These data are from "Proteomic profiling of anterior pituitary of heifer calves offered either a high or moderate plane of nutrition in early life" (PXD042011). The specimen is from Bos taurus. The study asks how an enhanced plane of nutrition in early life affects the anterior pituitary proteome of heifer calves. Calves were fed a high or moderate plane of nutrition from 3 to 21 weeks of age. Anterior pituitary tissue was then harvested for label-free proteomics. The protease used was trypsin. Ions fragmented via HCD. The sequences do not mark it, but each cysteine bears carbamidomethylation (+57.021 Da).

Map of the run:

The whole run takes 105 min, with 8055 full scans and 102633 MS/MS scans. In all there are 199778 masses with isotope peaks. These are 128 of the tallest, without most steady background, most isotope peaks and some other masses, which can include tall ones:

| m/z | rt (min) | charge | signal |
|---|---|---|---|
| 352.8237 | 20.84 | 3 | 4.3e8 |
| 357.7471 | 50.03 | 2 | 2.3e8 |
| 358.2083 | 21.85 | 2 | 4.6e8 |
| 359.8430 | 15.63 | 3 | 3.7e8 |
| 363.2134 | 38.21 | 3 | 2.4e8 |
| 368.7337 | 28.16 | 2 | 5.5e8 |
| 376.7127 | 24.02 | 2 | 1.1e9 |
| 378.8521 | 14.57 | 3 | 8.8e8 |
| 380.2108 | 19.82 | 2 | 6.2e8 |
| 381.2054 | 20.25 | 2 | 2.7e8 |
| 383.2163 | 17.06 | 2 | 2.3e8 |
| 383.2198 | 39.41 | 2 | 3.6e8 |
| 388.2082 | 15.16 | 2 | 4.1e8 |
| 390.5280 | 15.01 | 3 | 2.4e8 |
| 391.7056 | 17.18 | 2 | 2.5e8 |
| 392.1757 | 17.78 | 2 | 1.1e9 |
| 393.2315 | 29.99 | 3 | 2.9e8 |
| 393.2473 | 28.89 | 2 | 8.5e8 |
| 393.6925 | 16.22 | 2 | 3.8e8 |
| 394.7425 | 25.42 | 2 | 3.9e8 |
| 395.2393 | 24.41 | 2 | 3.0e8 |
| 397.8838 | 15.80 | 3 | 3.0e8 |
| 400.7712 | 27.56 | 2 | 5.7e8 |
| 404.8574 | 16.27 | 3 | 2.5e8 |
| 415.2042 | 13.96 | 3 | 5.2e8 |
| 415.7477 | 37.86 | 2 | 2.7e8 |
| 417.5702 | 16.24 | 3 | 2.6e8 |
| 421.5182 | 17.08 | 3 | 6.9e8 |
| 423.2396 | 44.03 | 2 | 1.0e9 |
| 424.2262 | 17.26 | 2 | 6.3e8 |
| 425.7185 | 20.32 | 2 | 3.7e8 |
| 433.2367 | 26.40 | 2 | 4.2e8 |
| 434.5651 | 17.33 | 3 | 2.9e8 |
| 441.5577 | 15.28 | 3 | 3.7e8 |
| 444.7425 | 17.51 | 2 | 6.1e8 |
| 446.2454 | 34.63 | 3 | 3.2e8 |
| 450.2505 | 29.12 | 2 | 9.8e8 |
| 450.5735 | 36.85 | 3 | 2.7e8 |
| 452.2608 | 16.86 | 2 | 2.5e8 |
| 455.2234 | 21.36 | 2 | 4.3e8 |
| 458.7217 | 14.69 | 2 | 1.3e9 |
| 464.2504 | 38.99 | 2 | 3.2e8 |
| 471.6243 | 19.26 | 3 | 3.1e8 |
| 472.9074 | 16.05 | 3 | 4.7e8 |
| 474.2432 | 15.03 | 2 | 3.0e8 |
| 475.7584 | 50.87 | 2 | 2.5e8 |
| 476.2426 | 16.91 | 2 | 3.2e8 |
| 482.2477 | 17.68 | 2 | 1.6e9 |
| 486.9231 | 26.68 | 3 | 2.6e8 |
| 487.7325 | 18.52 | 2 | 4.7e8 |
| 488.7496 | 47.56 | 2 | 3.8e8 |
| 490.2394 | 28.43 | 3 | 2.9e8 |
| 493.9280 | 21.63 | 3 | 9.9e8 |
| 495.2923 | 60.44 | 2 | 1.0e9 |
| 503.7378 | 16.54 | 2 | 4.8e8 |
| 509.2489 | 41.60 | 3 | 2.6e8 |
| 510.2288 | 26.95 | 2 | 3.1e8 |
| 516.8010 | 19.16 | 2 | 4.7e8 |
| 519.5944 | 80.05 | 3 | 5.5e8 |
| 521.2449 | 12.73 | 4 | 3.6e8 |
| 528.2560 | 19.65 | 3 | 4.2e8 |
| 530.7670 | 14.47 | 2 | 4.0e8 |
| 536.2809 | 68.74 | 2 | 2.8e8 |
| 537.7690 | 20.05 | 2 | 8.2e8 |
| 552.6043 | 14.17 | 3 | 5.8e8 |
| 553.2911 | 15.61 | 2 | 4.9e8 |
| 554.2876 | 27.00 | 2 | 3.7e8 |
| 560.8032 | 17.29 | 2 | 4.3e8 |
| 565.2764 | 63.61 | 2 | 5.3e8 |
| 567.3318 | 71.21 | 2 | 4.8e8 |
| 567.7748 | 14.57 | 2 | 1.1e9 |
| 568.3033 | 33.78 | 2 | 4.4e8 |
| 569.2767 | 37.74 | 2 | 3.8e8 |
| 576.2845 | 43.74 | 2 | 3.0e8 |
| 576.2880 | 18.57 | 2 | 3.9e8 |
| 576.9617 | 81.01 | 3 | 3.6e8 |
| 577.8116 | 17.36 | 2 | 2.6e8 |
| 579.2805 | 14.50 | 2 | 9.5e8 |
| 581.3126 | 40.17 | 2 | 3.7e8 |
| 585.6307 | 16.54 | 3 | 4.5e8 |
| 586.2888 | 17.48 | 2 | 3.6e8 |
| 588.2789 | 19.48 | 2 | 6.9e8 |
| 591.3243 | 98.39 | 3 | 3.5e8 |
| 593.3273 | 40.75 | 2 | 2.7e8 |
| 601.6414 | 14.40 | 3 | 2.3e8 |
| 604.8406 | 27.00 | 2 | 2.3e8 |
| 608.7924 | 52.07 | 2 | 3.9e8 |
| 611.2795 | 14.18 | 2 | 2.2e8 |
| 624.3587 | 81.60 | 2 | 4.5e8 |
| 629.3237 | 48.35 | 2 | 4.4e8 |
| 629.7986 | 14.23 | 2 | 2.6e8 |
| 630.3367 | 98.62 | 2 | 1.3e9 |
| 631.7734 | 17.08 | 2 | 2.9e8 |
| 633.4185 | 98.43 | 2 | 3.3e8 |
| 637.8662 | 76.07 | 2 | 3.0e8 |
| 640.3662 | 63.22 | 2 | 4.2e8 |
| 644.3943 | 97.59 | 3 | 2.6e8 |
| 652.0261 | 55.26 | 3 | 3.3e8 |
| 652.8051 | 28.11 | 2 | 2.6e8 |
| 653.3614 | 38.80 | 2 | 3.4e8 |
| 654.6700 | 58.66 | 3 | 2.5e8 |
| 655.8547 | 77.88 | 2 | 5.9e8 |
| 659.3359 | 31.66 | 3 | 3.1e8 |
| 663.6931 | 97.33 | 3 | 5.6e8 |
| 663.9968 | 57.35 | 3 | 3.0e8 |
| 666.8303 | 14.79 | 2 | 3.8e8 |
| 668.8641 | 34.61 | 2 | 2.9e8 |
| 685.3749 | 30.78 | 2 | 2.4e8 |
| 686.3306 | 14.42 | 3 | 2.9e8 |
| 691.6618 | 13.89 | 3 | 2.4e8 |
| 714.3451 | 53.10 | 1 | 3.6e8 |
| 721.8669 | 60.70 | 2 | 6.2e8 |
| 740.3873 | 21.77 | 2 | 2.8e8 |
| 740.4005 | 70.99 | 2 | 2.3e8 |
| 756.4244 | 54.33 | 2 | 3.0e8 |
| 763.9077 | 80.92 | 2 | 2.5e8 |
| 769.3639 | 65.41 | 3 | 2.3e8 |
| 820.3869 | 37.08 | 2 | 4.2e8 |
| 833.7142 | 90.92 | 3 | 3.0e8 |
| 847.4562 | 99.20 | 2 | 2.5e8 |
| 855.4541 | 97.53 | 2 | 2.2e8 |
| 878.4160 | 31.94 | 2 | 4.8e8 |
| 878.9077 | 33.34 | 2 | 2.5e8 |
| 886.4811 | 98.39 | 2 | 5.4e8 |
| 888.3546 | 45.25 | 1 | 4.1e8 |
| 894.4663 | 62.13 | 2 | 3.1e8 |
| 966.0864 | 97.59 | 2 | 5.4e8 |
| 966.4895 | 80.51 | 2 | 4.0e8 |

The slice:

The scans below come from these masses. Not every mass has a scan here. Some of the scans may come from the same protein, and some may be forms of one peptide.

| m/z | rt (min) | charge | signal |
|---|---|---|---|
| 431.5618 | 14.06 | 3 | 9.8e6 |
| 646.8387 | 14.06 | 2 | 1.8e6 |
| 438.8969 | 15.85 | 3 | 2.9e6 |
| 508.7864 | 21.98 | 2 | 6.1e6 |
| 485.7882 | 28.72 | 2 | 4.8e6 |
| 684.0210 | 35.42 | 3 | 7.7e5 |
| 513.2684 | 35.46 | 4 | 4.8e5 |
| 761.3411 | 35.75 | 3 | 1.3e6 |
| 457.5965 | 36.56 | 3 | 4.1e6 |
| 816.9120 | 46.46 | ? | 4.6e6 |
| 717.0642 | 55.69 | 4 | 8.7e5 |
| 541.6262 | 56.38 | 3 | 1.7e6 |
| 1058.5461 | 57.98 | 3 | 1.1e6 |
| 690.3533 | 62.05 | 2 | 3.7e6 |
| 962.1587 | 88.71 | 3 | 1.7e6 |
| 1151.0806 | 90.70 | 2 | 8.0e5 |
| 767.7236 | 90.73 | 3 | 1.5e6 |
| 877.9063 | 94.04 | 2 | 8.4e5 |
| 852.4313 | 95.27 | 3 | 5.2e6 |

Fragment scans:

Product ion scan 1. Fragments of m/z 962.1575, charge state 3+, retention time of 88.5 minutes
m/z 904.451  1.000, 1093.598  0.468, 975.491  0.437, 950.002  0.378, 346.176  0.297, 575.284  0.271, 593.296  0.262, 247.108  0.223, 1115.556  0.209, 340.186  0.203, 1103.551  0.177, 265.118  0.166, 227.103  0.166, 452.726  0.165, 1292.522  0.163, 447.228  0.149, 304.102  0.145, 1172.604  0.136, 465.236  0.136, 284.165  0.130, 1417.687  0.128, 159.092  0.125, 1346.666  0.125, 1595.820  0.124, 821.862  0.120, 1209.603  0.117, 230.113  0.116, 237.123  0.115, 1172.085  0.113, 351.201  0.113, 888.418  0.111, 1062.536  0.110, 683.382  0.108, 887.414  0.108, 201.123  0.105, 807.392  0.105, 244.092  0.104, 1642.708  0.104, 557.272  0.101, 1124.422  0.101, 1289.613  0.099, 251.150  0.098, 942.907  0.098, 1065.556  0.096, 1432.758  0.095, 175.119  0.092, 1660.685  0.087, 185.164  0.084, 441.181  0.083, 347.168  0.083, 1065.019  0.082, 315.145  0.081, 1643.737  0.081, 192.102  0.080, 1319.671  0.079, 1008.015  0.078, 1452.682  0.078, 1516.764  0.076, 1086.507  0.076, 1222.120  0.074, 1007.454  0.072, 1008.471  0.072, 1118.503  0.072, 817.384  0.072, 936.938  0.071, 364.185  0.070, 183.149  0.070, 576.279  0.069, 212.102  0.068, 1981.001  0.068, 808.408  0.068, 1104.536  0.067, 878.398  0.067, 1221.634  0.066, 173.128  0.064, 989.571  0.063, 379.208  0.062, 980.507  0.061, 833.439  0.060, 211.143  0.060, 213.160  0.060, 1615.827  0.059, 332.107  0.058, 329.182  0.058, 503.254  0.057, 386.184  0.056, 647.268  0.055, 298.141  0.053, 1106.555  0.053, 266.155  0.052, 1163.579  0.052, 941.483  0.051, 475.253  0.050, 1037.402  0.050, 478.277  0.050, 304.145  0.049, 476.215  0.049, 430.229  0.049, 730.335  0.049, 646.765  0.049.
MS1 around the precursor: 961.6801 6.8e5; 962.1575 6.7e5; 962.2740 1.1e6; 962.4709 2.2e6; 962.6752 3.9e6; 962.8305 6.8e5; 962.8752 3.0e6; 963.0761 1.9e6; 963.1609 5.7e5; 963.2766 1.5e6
Fragment annotation: 175.119 -> y1 | 347.168 -> y3 | 807.392 -> y7 | 904.451 -> y8 | 452.726 -> y8++ | 975.491 -> y9 | 1103.551 -> y10 | 1289.613 -> y11 | 1452.682 -> y12 | 683.382 -> b6 | 980.507 -> b9 | 1093.598 -> b10 | 1319.671 -> b12 | 1432.758 -> b13 | 1595.820 -> b14 | 1981.001 -> b17 | 887.414 -> y8-NH3 | 1086.507 -> y10-NH3 | 1346.666 -> b24-H2O++ | 340.186 -> internal-IPE | 346.176 -> internal-SYL-H2O | 364.185 -> internal-SYL | 817.384 -> internal-PELYWQ | 159.092 -> immonium W | 888.418 -> y8-NH3 isotope
Candidates:
  ADLQRVPEAIPELYWQAPPSYLGDR | firm
From: Laminin subunit alpha-5 (LAMA5, A0A3Q1MA79)

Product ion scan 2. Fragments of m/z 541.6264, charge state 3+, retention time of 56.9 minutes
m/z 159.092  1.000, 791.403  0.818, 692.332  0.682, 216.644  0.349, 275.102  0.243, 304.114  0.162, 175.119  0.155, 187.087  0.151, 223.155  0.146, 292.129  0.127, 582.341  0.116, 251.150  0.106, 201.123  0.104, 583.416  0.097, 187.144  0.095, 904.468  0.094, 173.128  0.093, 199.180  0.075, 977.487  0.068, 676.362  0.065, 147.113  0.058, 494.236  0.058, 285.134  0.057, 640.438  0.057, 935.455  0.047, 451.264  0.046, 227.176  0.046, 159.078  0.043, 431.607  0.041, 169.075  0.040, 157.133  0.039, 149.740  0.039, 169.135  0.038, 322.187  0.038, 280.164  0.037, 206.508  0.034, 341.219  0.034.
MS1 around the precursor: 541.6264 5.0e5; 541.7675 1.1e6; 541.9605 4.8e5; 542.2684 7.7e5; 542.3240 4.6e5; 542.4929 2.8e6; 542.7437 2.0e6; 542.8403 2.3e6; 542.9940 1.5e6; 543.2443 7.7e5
Fragment annotation: 175.119 -> y1 | 676.362 -> y6 | 904.468 -> y8 | 251.150 -> b2 | 322.187 -> b3 | 582.341 -> b5 | 223.155 -> a2
Candidates:
  HLAIFHLDTEASIR | firm
From: Laminin subunit alpha-5 (LAMA5, A0A3Q1MA79)

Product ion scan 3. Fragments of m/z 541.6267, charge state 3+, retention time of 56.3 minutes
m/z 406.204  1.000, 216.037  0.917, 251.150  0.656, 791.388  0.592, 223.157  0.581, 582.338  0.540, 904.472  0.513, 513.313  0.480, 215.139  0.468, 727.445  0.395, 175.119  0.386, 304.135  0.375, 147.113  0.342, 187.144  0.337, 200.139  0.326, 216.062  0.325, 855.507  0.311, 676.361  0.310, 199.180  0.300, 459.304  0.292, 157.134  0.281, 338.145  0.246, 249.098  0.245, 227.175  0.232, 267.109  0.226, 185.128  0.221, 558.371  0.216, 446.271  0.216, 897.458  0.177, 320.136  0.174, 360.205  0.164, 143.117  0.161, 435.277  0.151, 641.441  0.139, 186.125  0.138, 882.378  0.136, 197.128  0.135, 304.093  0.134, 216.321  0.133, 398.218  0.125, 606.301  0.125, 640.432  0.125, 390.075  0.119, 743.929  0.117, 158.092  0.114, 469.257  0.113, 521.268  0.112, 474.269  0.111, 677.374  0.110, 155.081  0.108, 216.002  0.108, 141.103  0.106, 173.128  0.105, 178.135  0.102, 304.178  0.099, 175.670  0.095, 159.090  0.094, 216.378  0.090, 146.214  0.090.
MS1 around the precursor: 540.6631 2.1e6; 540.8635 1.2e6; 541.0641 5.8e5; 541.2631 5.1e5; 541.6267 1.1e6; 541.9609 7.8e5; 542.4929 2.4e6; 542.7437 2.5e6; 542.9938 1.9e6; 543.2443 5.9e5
Same precursor as scan 2. The peaks in common include that scan's b2, b5, y1, y6 and y8.
Fragment annotation: 175.119 -> y1 | 446.271 -> y4 | 676.361 -> y6 | 791.388 -> y7 | 904.472 -> y8 | 521.268 -> y9++ | 251.150 -> b2 | 582.338 -> b5 | 360.205 -> b6++ | 158.092 -> y1-NH3 | 304.178 -> b3-H2O | 223.157 -> a2 | 398.218 -> internal-IFH | 469.257 -> internal-AIFH
Candidates:
  HLAIFHLDTEASIR | firm
From: Laminin subunit alpha-5 (LAMA5, A0A3Q1MA79)

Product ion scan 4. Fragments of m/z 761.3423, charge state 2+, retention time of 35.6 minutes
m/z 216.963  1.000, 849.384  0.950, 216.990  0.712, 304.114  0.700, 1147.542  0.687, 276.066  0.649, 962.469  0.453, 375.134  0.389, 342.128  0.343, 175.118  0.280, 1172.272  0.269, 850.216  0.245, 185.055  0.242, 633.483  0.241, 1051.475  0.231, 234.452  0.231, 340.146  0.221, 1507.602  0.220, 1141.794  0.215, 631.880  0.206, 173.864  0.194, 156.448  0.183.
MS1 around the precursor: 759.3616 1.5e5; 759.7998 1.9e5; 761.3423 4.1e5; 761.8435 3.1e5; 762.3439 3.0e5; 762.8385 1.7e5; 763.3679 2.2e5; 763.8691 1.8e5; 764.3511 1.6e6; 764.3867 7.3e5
Fragment annotation: 175.118 -> y1 | 849.384 -> y7 | 962.469 -> y8 | 1147.542 -> y11 | 276.066 -> b2 | 375.134 -> b3
Candidates:
  CDVGGALGQSCELR | good
From: Laminin subunit alpha-5 (LAMA5, A0A3Q1MA79)

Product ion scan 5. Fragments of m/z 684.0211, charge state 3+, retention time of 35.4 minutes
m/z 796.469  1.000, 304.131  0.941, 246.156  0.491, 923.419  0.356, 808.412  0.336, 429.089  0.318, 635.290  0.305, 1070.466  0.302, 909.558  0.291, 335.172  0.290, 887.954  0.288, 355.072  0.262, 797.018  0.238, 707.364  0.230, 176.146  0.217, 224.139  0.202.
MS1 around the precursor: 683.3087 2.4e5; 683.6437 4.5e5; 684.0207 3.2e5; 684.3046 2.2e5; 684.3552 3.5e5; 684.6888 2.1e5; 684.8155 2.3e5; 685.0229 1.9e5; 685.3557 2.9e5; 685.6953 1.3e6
Fragment annotation: 707.364 -> y6 | 808.412 -> y7 | 923.419 -> y8 | 1070.466 -> y9 | 796.469 -> b7 | 909.558 -> b8
Candidates:
  VREVQALLAM[+15.9949]DTDETSKK | good
From: Laminin subunit alpha-5 (LAMA5, A0A3Q1MA79)

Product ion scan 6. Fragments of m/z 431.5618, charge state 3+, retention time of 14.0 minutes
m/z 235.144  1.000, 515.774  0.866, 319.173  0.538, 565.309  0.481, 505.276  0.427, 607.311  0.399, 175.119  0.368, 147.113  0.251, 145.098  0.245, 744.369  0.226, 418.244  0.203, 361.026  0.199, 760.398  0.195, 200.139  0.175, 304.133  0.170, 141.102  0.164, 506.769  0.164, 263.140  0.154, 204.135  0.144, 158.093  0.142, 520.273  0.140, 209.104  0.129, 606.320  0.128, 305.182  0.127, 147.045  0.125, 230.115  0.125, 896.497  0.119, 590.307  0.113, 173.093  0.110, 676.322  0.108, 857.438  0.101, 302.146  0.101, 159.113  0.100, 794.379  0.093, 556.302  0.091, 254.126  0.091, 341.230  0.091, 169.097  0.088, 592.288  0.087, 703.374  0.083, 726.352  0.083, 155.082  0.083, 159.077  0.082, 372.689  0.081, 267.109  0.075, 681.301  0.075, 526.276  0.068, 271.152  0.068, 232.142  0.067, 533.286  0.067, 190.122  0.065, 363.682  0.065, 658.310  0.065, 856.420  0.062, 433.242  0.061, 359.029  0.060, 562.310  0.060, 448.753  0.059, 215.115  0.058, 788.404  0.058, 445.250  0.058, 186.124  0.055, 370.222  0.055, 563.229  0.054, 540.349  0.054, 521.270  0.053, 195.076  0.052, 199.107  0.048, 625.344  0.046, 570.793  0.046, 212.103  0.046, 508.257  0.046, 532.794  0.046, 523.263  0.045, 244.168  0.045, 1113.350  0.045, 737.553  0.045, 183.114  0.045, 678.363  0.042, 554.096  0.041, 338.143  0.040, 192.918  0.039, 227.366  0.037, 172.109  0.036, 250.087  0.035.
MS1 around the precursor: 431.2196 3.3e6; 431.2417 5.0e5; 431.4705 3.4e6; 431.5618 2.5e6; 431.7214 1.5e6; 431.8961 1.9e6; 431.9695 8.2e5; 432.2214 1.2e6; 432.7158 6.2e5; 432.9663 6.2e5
Fragment annotation: 175.119 -> y1 | 232.142 -> y2 | 319.173 -> y3 | 418.244 -> y4 | 505.276 -> y5 | 606.320 -> y6 | 703.374 -> y7 | 760.398 -> y8 | 515.774 -> y10++ | 565.309 -> y11++ | 263.140 -> b2 | 533.286 -> b4 | 590.307 -> b5 | 788.404 -> b7 | 158.093 -> y1-NH3 | 215.115 -> y2-NH3 | 302.146 -> y3-NH3 | 506.769 -> y10-H2O++ | 556.302 -> y11-H2O++ | 857.438 -> b8-H2O | 235.144 -> a2 | 562.310 -> a5 | 155.082 -> internal-GP | 199.107 -> internal-PT | 271.152 -> internal-NR | 370.222 -> internal-VNR
Candidates:
  YVNRGPTSVSGR | firm
From: Laminin subunit alpha-5 (LAMA5, A0A3Q1MA79)

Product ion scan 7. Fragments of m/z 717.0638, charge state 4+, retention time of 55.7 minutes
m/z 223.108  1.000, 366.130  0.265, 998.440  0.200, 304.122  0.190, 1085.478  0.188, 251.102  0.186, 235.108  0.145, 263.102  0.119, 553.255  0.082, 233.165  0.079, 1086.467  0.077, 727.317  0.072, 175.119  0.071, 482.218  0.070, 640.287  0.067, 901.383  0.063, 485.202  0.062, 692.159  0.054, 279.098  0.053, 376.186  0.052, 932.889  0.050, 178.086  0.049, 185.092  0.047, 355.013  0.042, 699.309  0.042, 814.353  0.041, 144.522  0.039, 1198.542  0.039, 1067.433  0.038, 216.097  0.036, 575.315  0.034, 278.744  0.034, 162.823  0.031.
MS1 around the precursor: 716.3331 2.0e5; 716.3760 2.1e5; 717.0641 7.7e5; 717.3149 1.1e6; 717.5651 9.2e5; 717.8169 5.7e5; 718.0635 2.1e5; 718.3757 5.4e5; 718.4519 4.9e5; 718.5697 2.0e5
Fragment annotation: 175.119 -> y1 | 482.218 -> y3 | 553.255 -> y4 | 640.287 -> y5 | 727.317 -> y6 | 814.353 -> y7 | 901.383 -> y8 | 998.440 -> y9 | 1085.478 -> y10 | 1198.542 -> y11 | 251.102 -> b2 | 366.130 -> b3 | 223.108 -> a2 | 185.092 -> internal-SP | 216.097 -> internal-SQ | 235.108 -> internal-DF-CO | 263.102 -> internal-DF | 279.098 -> internal-YD | 376.186 -> internal-DFI
Candidates:
  SYDFISQCATHGYHISPSSSSAFCR | firm
From: Laminin subunit alpha-5 (LAMA5, A0A3Q1MA79)

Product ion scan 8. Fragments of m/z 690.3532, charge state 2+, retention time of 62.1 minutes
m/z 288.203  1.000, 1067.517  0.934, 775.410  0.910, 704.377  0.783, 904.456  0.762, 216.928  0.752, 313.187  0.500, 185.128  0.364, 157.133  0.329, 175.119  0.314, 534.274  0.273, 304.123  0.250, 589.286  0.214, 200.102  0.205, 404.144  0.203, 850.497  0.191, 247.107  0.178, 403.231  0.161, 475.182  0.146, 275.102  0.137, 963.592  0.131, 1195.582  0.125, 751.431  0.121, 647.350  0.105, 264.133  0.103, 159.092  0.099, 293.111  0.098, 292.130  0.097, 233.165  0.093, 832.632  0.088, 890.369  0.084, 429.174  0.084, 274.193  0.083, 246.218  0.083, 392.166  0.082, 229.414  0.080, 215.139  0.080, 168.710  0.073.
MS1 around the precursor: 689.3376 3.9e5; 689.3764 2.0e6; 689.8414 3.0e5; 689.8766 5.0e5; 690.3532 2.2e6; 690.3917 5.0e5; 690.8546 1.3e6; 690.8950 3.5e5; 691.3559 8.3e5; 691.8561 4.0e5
Fragment annotation: 175.119 -> y1 | 288.203 -> y2 | 403.231 -> y3 | 534.274 -> y4 | 647.350 -> y5 | 704.377 -> y6 | 775.410 -> y7 | 904.456 -> y8 | 1067.517 -> y9 | 1195.582 -> y10 | 185.128 -> b2 | 313.187 -> b3 | 589.286 -> y10-H2O++ | 157.133 -> a2 | 200.102 -> internal-AQ | 264.133 -> internal-QY-CO | 275.102 -> internal-YE-H2O | 292.130 -> internal-QY | 293.111 -> internal-YE
Candidates:
  LAQYEAGLMDLR | firm
From: Laminin subunit alpha-5 (LAMA5, A0A3Q1MA79)

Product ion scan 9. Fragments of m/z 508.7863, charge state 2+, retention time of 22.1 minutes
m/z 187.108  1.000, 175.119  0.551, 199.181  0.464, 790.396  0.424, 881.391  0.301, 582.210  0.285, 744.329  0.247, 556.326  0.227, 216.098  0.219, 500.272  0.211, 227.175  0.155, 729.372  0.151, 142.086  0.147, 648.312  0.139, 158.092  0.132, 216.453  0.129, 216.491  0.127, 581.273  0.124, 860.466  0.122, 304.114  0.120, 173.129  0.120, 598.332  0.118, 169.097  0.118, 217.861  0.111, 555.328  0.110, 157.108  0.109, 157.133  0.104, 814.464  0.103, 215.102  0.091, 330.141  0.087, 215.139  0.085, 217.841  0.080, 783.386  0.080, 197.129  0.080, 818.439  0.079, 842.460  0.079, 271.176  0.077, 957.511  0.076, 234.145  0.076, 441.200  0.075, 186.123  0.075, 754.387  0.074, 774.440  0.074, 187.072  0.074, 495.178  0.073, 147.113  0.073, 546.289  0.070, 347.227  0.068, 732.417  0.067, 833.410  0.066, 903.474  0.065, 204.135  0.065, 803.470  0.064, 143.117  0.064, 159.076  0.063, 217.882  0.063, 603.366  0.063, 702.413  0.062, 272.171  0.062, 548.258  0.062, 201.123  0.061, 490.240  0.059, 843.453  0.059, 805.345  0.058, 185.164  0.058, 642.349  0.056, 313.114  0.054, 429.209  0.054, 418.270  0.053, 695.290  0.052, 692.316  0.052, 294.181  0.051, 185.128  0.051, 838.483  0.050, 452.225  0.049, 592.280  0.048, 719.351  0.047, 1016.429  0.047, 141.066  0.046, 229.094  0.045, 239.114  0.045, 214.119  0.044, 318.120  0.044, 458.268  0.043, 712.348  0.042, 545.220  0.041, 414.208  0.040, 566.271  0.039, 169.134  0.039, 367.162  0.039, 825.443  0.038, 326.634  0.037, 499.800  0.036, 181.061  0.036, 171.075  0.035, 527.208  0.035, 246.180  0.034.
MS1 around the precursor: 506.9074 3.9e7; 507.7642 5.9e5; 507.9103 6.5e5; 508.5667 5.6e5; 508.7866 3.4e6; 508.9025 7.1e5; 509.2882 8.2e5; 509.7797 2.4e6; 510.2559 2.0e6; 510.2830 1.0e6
Fragment annotation: 175.119 -> y1 | 603.366 -> y5 | 860.466 -> y7 | 414.208 -> b3 | 598.332 -> b5 | 729.372 -> b6 | 842.460 -> b7 | 157.108 -> y1-H2O | 158.092 -> y1-NH3 | 271.176 -> y2-NH3 | 712.348 -> b6-NH3 | 814.464 -> a7 | 500.272 -> p-NH3++
Candidates:
  RQEALMLR | firm
From: Laminin subunit alpha-5 (LAMA5, A0A3Q1MA79)

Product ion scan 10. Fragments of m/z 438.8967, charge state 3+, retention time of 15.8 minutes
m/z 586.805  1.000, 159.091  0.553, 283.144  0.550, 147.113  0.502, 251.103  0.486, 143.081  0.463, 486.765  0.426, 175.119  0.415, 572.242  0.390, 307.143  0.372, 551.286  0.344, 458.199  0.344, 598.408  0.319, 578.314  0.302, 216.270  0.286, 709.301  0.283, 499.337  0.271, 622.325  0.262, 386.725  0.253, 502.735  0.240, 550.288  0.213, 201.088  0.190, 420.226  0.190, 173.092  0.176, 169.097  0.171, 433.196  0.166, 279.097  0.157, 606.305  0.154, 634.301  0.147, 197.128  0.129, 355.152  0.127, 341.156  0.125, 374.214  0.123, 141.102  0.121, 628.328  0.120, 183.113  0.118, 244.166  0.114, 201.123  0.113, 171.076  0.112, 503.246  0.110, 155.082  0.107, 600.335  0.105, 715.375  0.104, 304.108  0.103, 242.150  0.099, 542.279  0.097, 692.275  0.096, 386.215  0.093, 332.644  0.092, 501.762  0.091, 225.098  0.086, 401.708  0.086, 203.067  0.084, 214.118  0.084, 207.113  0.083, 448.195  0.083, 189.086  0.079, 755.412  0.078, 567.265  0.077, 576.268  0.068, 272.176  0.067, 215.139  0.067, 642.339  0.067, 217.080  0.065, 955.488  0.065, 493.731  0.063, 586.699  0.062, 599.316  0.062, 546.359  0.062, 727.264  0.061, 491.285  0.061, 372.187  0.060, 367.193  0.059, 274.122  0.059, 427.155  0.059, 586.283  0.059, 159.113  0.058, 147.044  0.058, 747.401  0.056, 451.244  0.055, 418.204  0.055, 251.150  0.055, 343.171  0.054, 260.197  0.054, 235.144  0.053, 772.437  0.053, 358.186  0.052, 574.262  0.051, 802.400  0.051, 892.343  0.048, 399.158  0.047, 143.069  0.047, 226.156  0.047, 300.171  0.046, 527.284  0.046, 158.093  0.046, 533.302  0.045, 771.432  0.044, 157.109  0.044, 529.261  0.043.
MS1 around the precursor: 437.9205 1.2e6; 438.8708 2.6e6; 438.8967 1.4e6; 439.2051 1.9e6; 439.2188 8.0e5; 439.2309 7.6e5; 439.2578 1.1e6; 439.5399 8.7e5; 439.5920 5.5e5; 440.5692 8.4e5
Fragment annotation: 175.119 -> y1 | 374.214 -> y3 | 772.437 -> y6 | 386.725 -> y6++ | 451.244 -> y7++ | 486.765 -> y8++ | 551.286 -> y9++ | 586.805 -> y10++ | 622.325 -> y11++ | 143.081 -> b2 | 214.118 -> b3 | 157.109 -> y1-H2O | 158.093 -> y1-NH3 | 755.412 -> y6-NH3 | 955.488 -> y8-NH3 | 542.279 -> y9-H2O++
Candidates:
  AAAEAELREAQR | firm
From: Laminin subunit alpha-5 (LAMA5, A0A3Q1MA79)
Likely also present: YFSDSHSGSSIK, charge 3, m/z 438.87; its peaks: 147.113 -> y1 | 260.197 -> y2 | 491.285 -> y5 | 578.314 -> y6 | 715.375 -> y7 | 802.400 -> y8

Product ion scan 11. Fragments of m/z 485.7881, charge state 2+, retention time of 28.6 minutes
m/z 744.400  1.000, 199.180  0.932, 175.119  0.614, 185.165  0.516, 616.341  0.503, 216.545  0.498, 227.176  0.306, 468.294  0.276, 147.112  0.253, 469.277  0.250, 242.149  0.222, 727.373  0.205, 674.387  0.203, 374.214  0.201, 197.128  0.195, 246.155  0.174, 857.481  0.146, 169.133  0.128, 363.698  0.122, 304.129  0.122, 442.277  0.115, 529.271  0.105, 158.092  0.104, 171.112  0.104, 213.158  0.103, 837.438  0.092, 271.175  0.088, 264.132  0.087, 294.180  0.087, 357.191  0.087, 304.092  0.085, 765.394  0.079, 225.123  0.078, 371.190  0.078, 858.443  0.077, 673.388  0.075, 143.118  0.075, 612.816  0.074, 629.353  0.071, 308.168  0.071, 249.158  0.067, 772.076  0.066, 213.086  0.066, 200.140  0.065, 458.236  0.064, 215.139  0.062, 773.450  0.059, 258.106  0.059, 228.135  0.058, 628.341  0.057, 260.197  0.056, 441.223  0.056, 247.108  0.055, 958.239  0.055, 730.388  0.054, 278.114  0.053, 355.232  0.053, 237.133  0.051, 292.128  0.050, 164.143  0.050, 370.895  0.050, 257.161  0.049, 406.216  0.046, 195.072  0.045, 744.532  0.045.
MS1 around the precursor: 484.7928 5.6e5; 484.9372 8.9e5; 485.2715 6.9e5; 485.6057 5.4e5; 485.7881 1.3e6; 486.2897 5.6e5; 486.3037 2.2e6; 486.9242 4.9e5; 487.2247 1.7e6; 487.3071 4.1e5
Fragment annotation: 175.119 -> y1 | 246.155 -> y2 | 374.214 -> y3 | 616.341 -> y5 | 744.400 -> y6 | 857.481 -> y7 | 227.176 -> b2 | 355.232 -> b3 | 158.092 -> y1-NH3 | 357.191 -> y3-NH3 | 727.373 -> y6-NH3 | 363.698 -> y6-H2O++ | 199.180 -> a2 | 242.149 -> internal-LQ | 258.106 -> internal-QE | 371.190 -> internal-LQE
Candidates:
  LLQEIQAR | firm
From: Laminin subunit alpha-5 (LAMA5, A0A3Q1MA79)
Likely also present: VIQYLAHVASSHK, charge 3, m/z 484.94; its peaks: 147.112 -> y1 | 213.158 -> b2 | 458.236 -> y4 | 529.271 -> y5 | 628.341 -> y6 | 765.394 -> y7

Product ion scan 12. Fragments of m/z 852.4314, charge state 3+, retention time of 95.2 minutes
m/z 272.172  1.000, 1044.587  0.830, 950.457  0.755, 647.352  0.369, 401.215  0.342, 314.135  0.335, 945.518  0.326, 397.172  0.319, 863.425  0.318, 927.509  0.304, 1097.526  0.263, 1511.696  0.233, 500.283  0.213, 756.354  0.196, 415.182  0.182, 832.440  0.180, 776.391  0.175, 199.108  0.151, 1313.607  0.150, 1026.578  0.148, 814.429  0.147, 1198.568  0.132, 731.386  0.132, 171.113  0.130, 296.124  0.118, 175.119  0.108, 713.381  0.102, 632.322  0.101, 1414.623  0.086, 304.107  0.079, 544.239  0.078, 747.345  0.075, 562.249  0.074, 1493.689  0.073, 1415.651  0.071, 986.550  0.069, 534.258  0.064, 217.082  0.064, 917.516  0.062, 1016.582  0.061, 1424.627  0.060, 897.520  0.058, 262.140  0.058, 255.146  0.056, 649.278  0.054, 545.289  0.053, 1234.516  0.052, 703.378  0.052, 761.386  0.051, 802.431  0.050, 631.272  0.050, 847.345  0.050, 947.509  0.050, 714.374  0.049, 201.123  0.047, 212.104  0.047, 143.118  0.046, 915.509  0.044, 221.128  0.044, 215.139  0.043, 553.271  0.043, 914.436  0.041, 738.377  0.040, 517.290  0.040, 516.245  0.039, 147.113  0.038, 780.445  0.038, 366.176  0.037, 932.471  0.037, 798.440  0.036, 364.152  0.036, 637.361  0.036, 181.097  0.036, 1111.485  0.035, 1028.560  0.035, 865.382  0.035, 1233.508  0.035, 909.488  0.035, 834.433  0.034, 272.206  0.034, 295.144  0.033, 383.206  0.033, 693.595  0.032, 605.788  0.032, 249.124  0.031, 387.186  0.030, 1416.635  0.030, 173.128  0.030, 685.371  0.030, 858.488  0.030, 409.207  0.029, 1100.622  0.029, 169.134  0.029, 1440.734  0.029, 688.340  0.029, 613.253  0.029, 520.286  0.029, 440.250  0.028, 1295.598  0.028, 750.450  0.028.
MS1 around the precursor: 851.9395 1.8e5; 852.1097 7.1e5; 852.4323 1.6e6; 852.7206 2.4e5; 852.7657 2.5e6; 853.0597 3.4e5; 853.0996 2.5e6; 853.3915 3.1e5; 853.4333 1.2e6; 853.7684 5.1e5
Fragment annotation: 175.119 -> y1 | 272.172 -> y2 | 401.215 -> y3 | 500.283 -> y4 | 647.352 -> y5 | 776.391 -> y6 | 863.425 -> y7 | 950.457 -> y8 | 1097.526 -> y9 | 1198.568 -> y10 | 1313.607 -> y11 | 1511.696 -> y13 | 756.354 -> y13++ | 295.144 -> b2 | 545.289 -> b4 | 632.322 -> b5 | 731.386 -> b6 | 832.440 -> b7 | 945.518 -> b8 | 1044.587 -> b9 | 255.146 -> y2-NH3 | 383.206 -> y3-H2O | 1295.598 -> y11-H2O | 1493.689 -> y13-H2O | 747.345 -> y13-H2O++ | 713.381 -> b6-H2O | 814.429 -> b7-H2O | 927.509 -> b8-H2O | 1026.578 -> b9-H2O | 517.290 -> a4 | 171.113 -> internal-PT-CO | 173.128 -> internal-VT-CO | 181.097 -> internal-PT-H2O | 199.108 -> internal-PT | 201.123 -> internal-VT | 215.139 -> internal-TL | 217.082 -> internal-TD | 221.128 -> internal-TF-CO | 249.124 -> internal-TF | 296.124 -> internal-PTD-H2O | 314.135 -> internal-PTD | 364.152 -> internal-DTF | 415.182 -> internal-PTDT | 562.249 -> internal-PTDTF | 649.278 -> internal-PTDTFS
Candidates:
  FFLHSVTLVPTDTFSSEFVEPR | firm
From: Laminin subunit alpha-5 (LAMA5, A0A3Q1MA79)

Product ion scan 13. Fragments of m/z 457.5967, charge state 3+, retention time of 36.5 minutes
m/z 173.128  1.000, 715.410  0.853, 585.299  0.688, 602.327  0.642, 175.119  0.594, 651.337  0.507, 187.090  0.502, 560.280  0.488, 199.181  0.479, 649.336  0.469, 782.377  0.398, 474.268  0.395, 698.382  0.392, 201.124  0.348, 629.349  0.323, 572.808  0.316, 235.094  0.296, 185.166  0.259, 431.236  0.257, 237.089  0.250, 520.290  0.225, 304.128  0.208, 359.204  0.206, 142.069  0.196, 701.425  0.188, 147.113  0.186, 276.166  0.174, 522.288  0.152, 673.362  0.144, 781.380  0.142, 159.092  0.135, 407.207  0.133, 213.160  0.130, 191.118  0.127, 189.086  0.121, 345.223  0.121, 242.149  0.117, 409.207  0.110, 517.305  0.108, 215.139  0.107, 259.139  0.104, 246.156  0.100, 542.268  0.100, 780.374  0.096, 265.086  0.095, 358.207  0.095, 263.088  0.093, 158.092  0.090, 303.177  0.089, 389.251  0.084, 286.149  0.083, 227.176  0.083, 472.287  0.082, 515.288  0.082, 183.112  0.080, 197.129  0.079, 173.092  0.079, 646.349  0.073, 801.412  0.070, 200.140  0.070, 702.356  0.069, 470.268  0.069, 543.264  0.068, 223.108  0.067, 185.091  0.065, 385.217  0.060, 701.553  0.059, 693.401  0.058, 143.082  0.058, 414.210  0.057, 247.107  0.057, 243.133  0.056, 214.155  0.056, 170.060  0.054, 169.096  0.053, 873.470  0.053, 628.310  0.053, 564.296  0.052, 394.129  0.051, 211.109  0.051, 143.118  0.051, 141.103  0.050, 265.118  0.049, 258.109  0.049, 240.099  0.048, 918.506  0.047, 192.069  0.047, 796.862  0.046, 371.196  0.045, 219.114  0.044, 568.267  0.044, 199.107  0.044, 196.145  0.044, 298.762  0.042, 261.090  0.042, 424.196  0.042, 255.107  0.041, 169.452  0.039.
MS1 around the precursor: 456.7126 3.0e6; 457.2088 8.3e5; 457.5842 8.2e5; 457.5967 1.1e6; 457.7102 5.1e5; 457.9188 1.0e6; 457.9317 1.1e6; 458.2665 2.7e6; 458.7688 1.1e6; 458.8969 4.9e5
Fragment annotation: 175.119 -> y1 | 276.166 -> y2 | 389.251 -> y3 | 517.305 -> y4 | 646.349 -> y5 | 873.470 -> y7 | 515.288 -> y8++ | 572.808 -> y9++ | 629.349 -> y10++ | 227.176 -> b2 | 158.092 -> y1-NH3 | 259.139 -> y2-NH3 | 564.296 -> y9-NH3++ | 199.181 -> a2
Candidates:
  LLDRVQEQLTR | firm
From: Laminin subunit alpha-5 (LAMA5, A0A3Q1MA79)
Likely also present: AERLDILEQQR, charge 3, m/z 457.58; its peaks: 303.177 -> y2 | 431.236 -> y3 | 470.268 -> b4 | 560.280 -> y4 | 585.299 -> b5 | 673.362 -> y5 | 698.382 -> b6

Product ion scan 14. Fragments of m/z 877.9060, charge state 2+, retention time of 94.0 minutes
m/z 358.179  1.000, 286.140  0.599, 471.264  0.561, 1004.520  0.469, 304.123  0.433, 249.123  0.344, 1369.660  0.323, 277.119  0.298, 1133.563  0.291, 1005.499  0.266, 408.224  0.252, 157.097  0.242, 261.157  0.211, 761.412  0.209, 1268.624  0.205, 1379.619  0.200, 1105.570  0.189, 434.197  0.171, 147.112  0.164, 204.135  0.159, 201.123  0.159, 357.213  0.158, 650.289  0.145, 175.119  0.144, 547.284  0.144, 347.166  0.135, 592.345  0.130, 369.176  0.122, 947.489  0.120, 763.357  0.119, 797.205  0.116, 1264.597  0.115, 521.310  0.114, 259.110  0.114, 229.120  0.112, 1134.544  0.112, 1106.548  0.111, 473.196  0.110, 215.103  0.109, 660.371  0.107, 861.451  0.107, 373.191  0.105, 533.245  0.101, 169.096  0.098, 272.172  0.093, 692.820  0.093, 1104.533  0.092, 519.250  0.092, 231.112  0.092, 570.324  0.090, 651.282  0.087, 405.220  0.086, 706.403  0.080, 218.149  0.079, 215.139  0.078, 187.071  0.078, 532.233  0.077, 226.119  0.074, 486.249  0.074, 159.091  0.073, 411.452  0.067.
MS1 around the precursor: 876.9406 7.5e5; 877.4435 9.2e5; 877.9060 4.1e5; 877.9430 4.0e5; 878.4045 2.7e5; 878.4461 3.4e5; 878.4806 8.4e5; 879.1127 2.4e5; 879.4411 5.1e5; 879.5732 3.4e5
Fragment annotation: 175.119 -> y1 | 347.166 -> y3 | 434.197 -> y4 | 547.284 -> y5 | 660.371 -> y6 | 761.412 -> y7 | 947.489 -> y8 | 1004.520 -> y9 | 1133.563 -> y10 | 1264.597 -> y11 | 1379.619 -> y12 | 277.119 -> b2 | 259.110 -> b2-H2O | 358.179 -> b3-H2O | 473.196 -> b4-H2O | 249.123 -> a2 | 159.091 -> immonium W
Candidates:
  EFVDMEGWTLLSGDR | firm
From: Laminin subunit alpha-5 (LAMA5, A0A3Q1MA79)

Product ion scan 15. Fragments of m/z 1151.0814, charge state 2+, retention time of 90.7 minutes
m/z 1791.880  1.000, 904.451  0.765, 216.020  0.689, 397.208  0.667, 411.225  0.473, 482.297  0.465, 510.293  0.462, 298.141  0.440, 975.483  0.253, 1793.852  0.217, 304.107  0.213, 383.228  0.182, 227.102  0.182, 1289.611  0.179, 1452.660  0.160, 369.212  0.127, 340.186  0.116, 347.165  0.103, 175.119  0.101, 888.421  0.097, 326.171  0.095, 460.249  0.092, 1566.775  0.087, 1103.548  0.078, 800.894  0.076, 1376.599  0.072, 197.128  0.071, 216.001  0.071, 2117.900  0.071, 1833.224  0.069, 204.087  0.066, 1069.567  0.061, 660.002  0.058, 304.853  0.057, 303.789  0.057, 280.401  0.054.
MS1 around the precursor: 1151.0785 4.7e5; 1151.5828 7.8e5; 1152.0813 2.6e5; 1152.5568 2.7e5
Compared with scan 1, this peptide measures about 583.30 Da lighter. Shared peaks include that scan's y1, y3, y8, y9, y10 and y11. Shifted by that mass: scan 1's b9 to 397.208 (b4 here), b10 to 510.293 (b5 here).
Fragment annotation: 175.119 -> y1 | 347.165 -> y3 | 460.249 -> y4 | 904.451 -> y8 | 975.483 -> y9 | 1103.548 -> y10 | 1289.611 -> y11 | 1791.880 -> y15 | 197.128 -> b2 | 326.171 -> b3 | 397.208 -> b4 | 510.293 -> b5 | 369.212 -> a4 | 482.297 -> a5 | 227.102 -> internal-PE | 298.141 -> internal-PEA | 340.186 -> internal-IPE | 411.225 -> internal-PEAI
Candidates:
  VPEAIPELYWQAPPSYLGDR | firm
From: Laminin subunit alpha-5 (LAMA5, A0A3Q1MA79)

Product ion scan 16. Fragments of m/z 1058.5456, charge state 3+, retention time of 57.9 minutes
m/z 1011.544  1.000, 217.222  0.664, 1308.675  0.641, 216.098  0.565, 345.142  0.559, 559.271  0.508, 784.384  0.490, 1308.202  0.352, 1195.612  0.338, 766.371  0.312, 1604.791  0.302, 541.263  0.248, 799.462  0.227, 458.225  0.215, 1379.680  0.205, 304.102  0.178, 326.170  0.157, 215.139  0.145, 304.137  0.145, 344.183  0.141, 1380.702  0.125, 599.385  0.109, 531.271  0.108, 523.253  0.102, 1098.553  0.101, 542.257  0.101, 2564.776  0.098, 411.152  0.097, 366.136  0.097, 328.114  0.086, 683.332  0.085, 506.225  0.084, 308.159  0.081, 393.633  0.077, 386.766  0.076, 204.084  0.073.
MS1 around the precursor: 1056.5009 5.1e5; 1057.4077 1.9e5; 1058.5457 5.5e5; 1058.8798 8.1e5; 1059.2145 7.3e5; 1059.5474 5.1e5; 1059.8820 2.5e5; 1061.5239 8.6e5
Fragment annotation: 599.385 -> y5 | 799.462 -> y7 | 1011.544 -> y9 | 1098.553 -> y21++ | 1195.612 -> y23++ | 1308.202 -> y26++ | 216.098 -> b2 | 345.142 -> b3 | 458.225 -> b4 | 559.271 -> b5 | 784.384 -> b8 | 328.114 -> b3-NH3 | 541.263 -> b5-H2O | 766.371 -> b8-H2O | 215.139 -> internal-LT | 326.170 -> internal-ELT-H2O | 344.183 -> internal-ELT
Candidates:
  SQELTPGAPPPGPQPRPPTAADPDAEPTLLR | good
From: Laminin subunit alpha-5 (LAMA5, A0A3Q1MA79)

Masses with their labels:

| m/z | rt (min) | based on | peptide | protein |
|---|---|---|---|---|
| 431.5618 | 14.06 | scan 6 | YVNRGPTSVSGR | LAMA5 |
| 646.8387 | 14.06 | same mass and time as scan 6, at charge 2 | YVNRGPTSVSGR | LAMA5 |
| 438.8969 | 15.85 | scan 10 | AAAEAELREAQR | LAMA5 |
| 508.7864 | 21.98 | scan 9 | RQEALMLR | LAMA5 |
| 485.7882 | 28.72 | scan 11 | LLQEIQAR | LAMA5 |
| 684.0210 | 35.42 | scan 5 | VREVQALLAM[+15.9949]DTDETSKK | LAMA5 |
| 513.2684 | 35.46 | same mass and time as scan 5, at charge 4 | VREVQALLAM[+15.9949]DTDETSKK | LAMA5 |
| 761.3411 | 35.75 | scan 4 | CDVGGALGQSCELR | LAMA5 |
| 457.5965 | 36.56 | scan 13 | LLDRVQEQLTR | LAMA5 |
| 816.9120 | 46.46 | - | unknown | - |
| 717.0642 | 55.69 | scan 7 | SYDFISQCATHGYHISPSSSSAFCR | LAMA5 |
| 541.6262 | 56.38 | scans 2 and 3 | HLAIFHLDTEASIR | LAMA5 |
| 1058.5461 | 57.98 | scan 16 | SQELTPGAPPPGPQPRPPTAADPDAEPTLLR | LAMA5 |
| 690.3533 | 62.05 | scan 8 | LAQYEAGLMDLR | LAMA5 |
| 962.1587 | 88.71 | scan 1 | ADLQRVPEAIPELYWQAPPSYLGDR | LAMA5 |
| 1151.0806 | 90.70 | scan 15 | VPEAIPELYWQAPPSYLGDR | LAMA5 |
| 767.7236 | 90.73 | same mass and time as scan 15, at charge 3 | VPEAIPELYWQAPPSYLGDR | LAMA5 |
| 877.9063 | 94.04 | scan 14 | EFVDMEGWTLLSGDR | LAMA5 |
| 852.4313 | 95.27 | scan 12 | FFLHSVTLVPTDTFSSEFVEPR | LAMA5 |

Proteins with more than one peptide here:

- Scans 1, 2, 3, 4, 5, 6, 7, 8, 9, 10, 11, 12, 13, 14, 15 and 16: 15 peptides of Laminin subunit alpha-5 (LAMA5, A0A3Q1MA79). These scans cover residues 826-839, 929-940, 1156-1169, 1177-1198, 1246-1276, 1392-1416, 1641-1655, 1662-1694, 2313-2320, 2327-2349, 2365-2376 and 2602-2619 of its 3686 residues.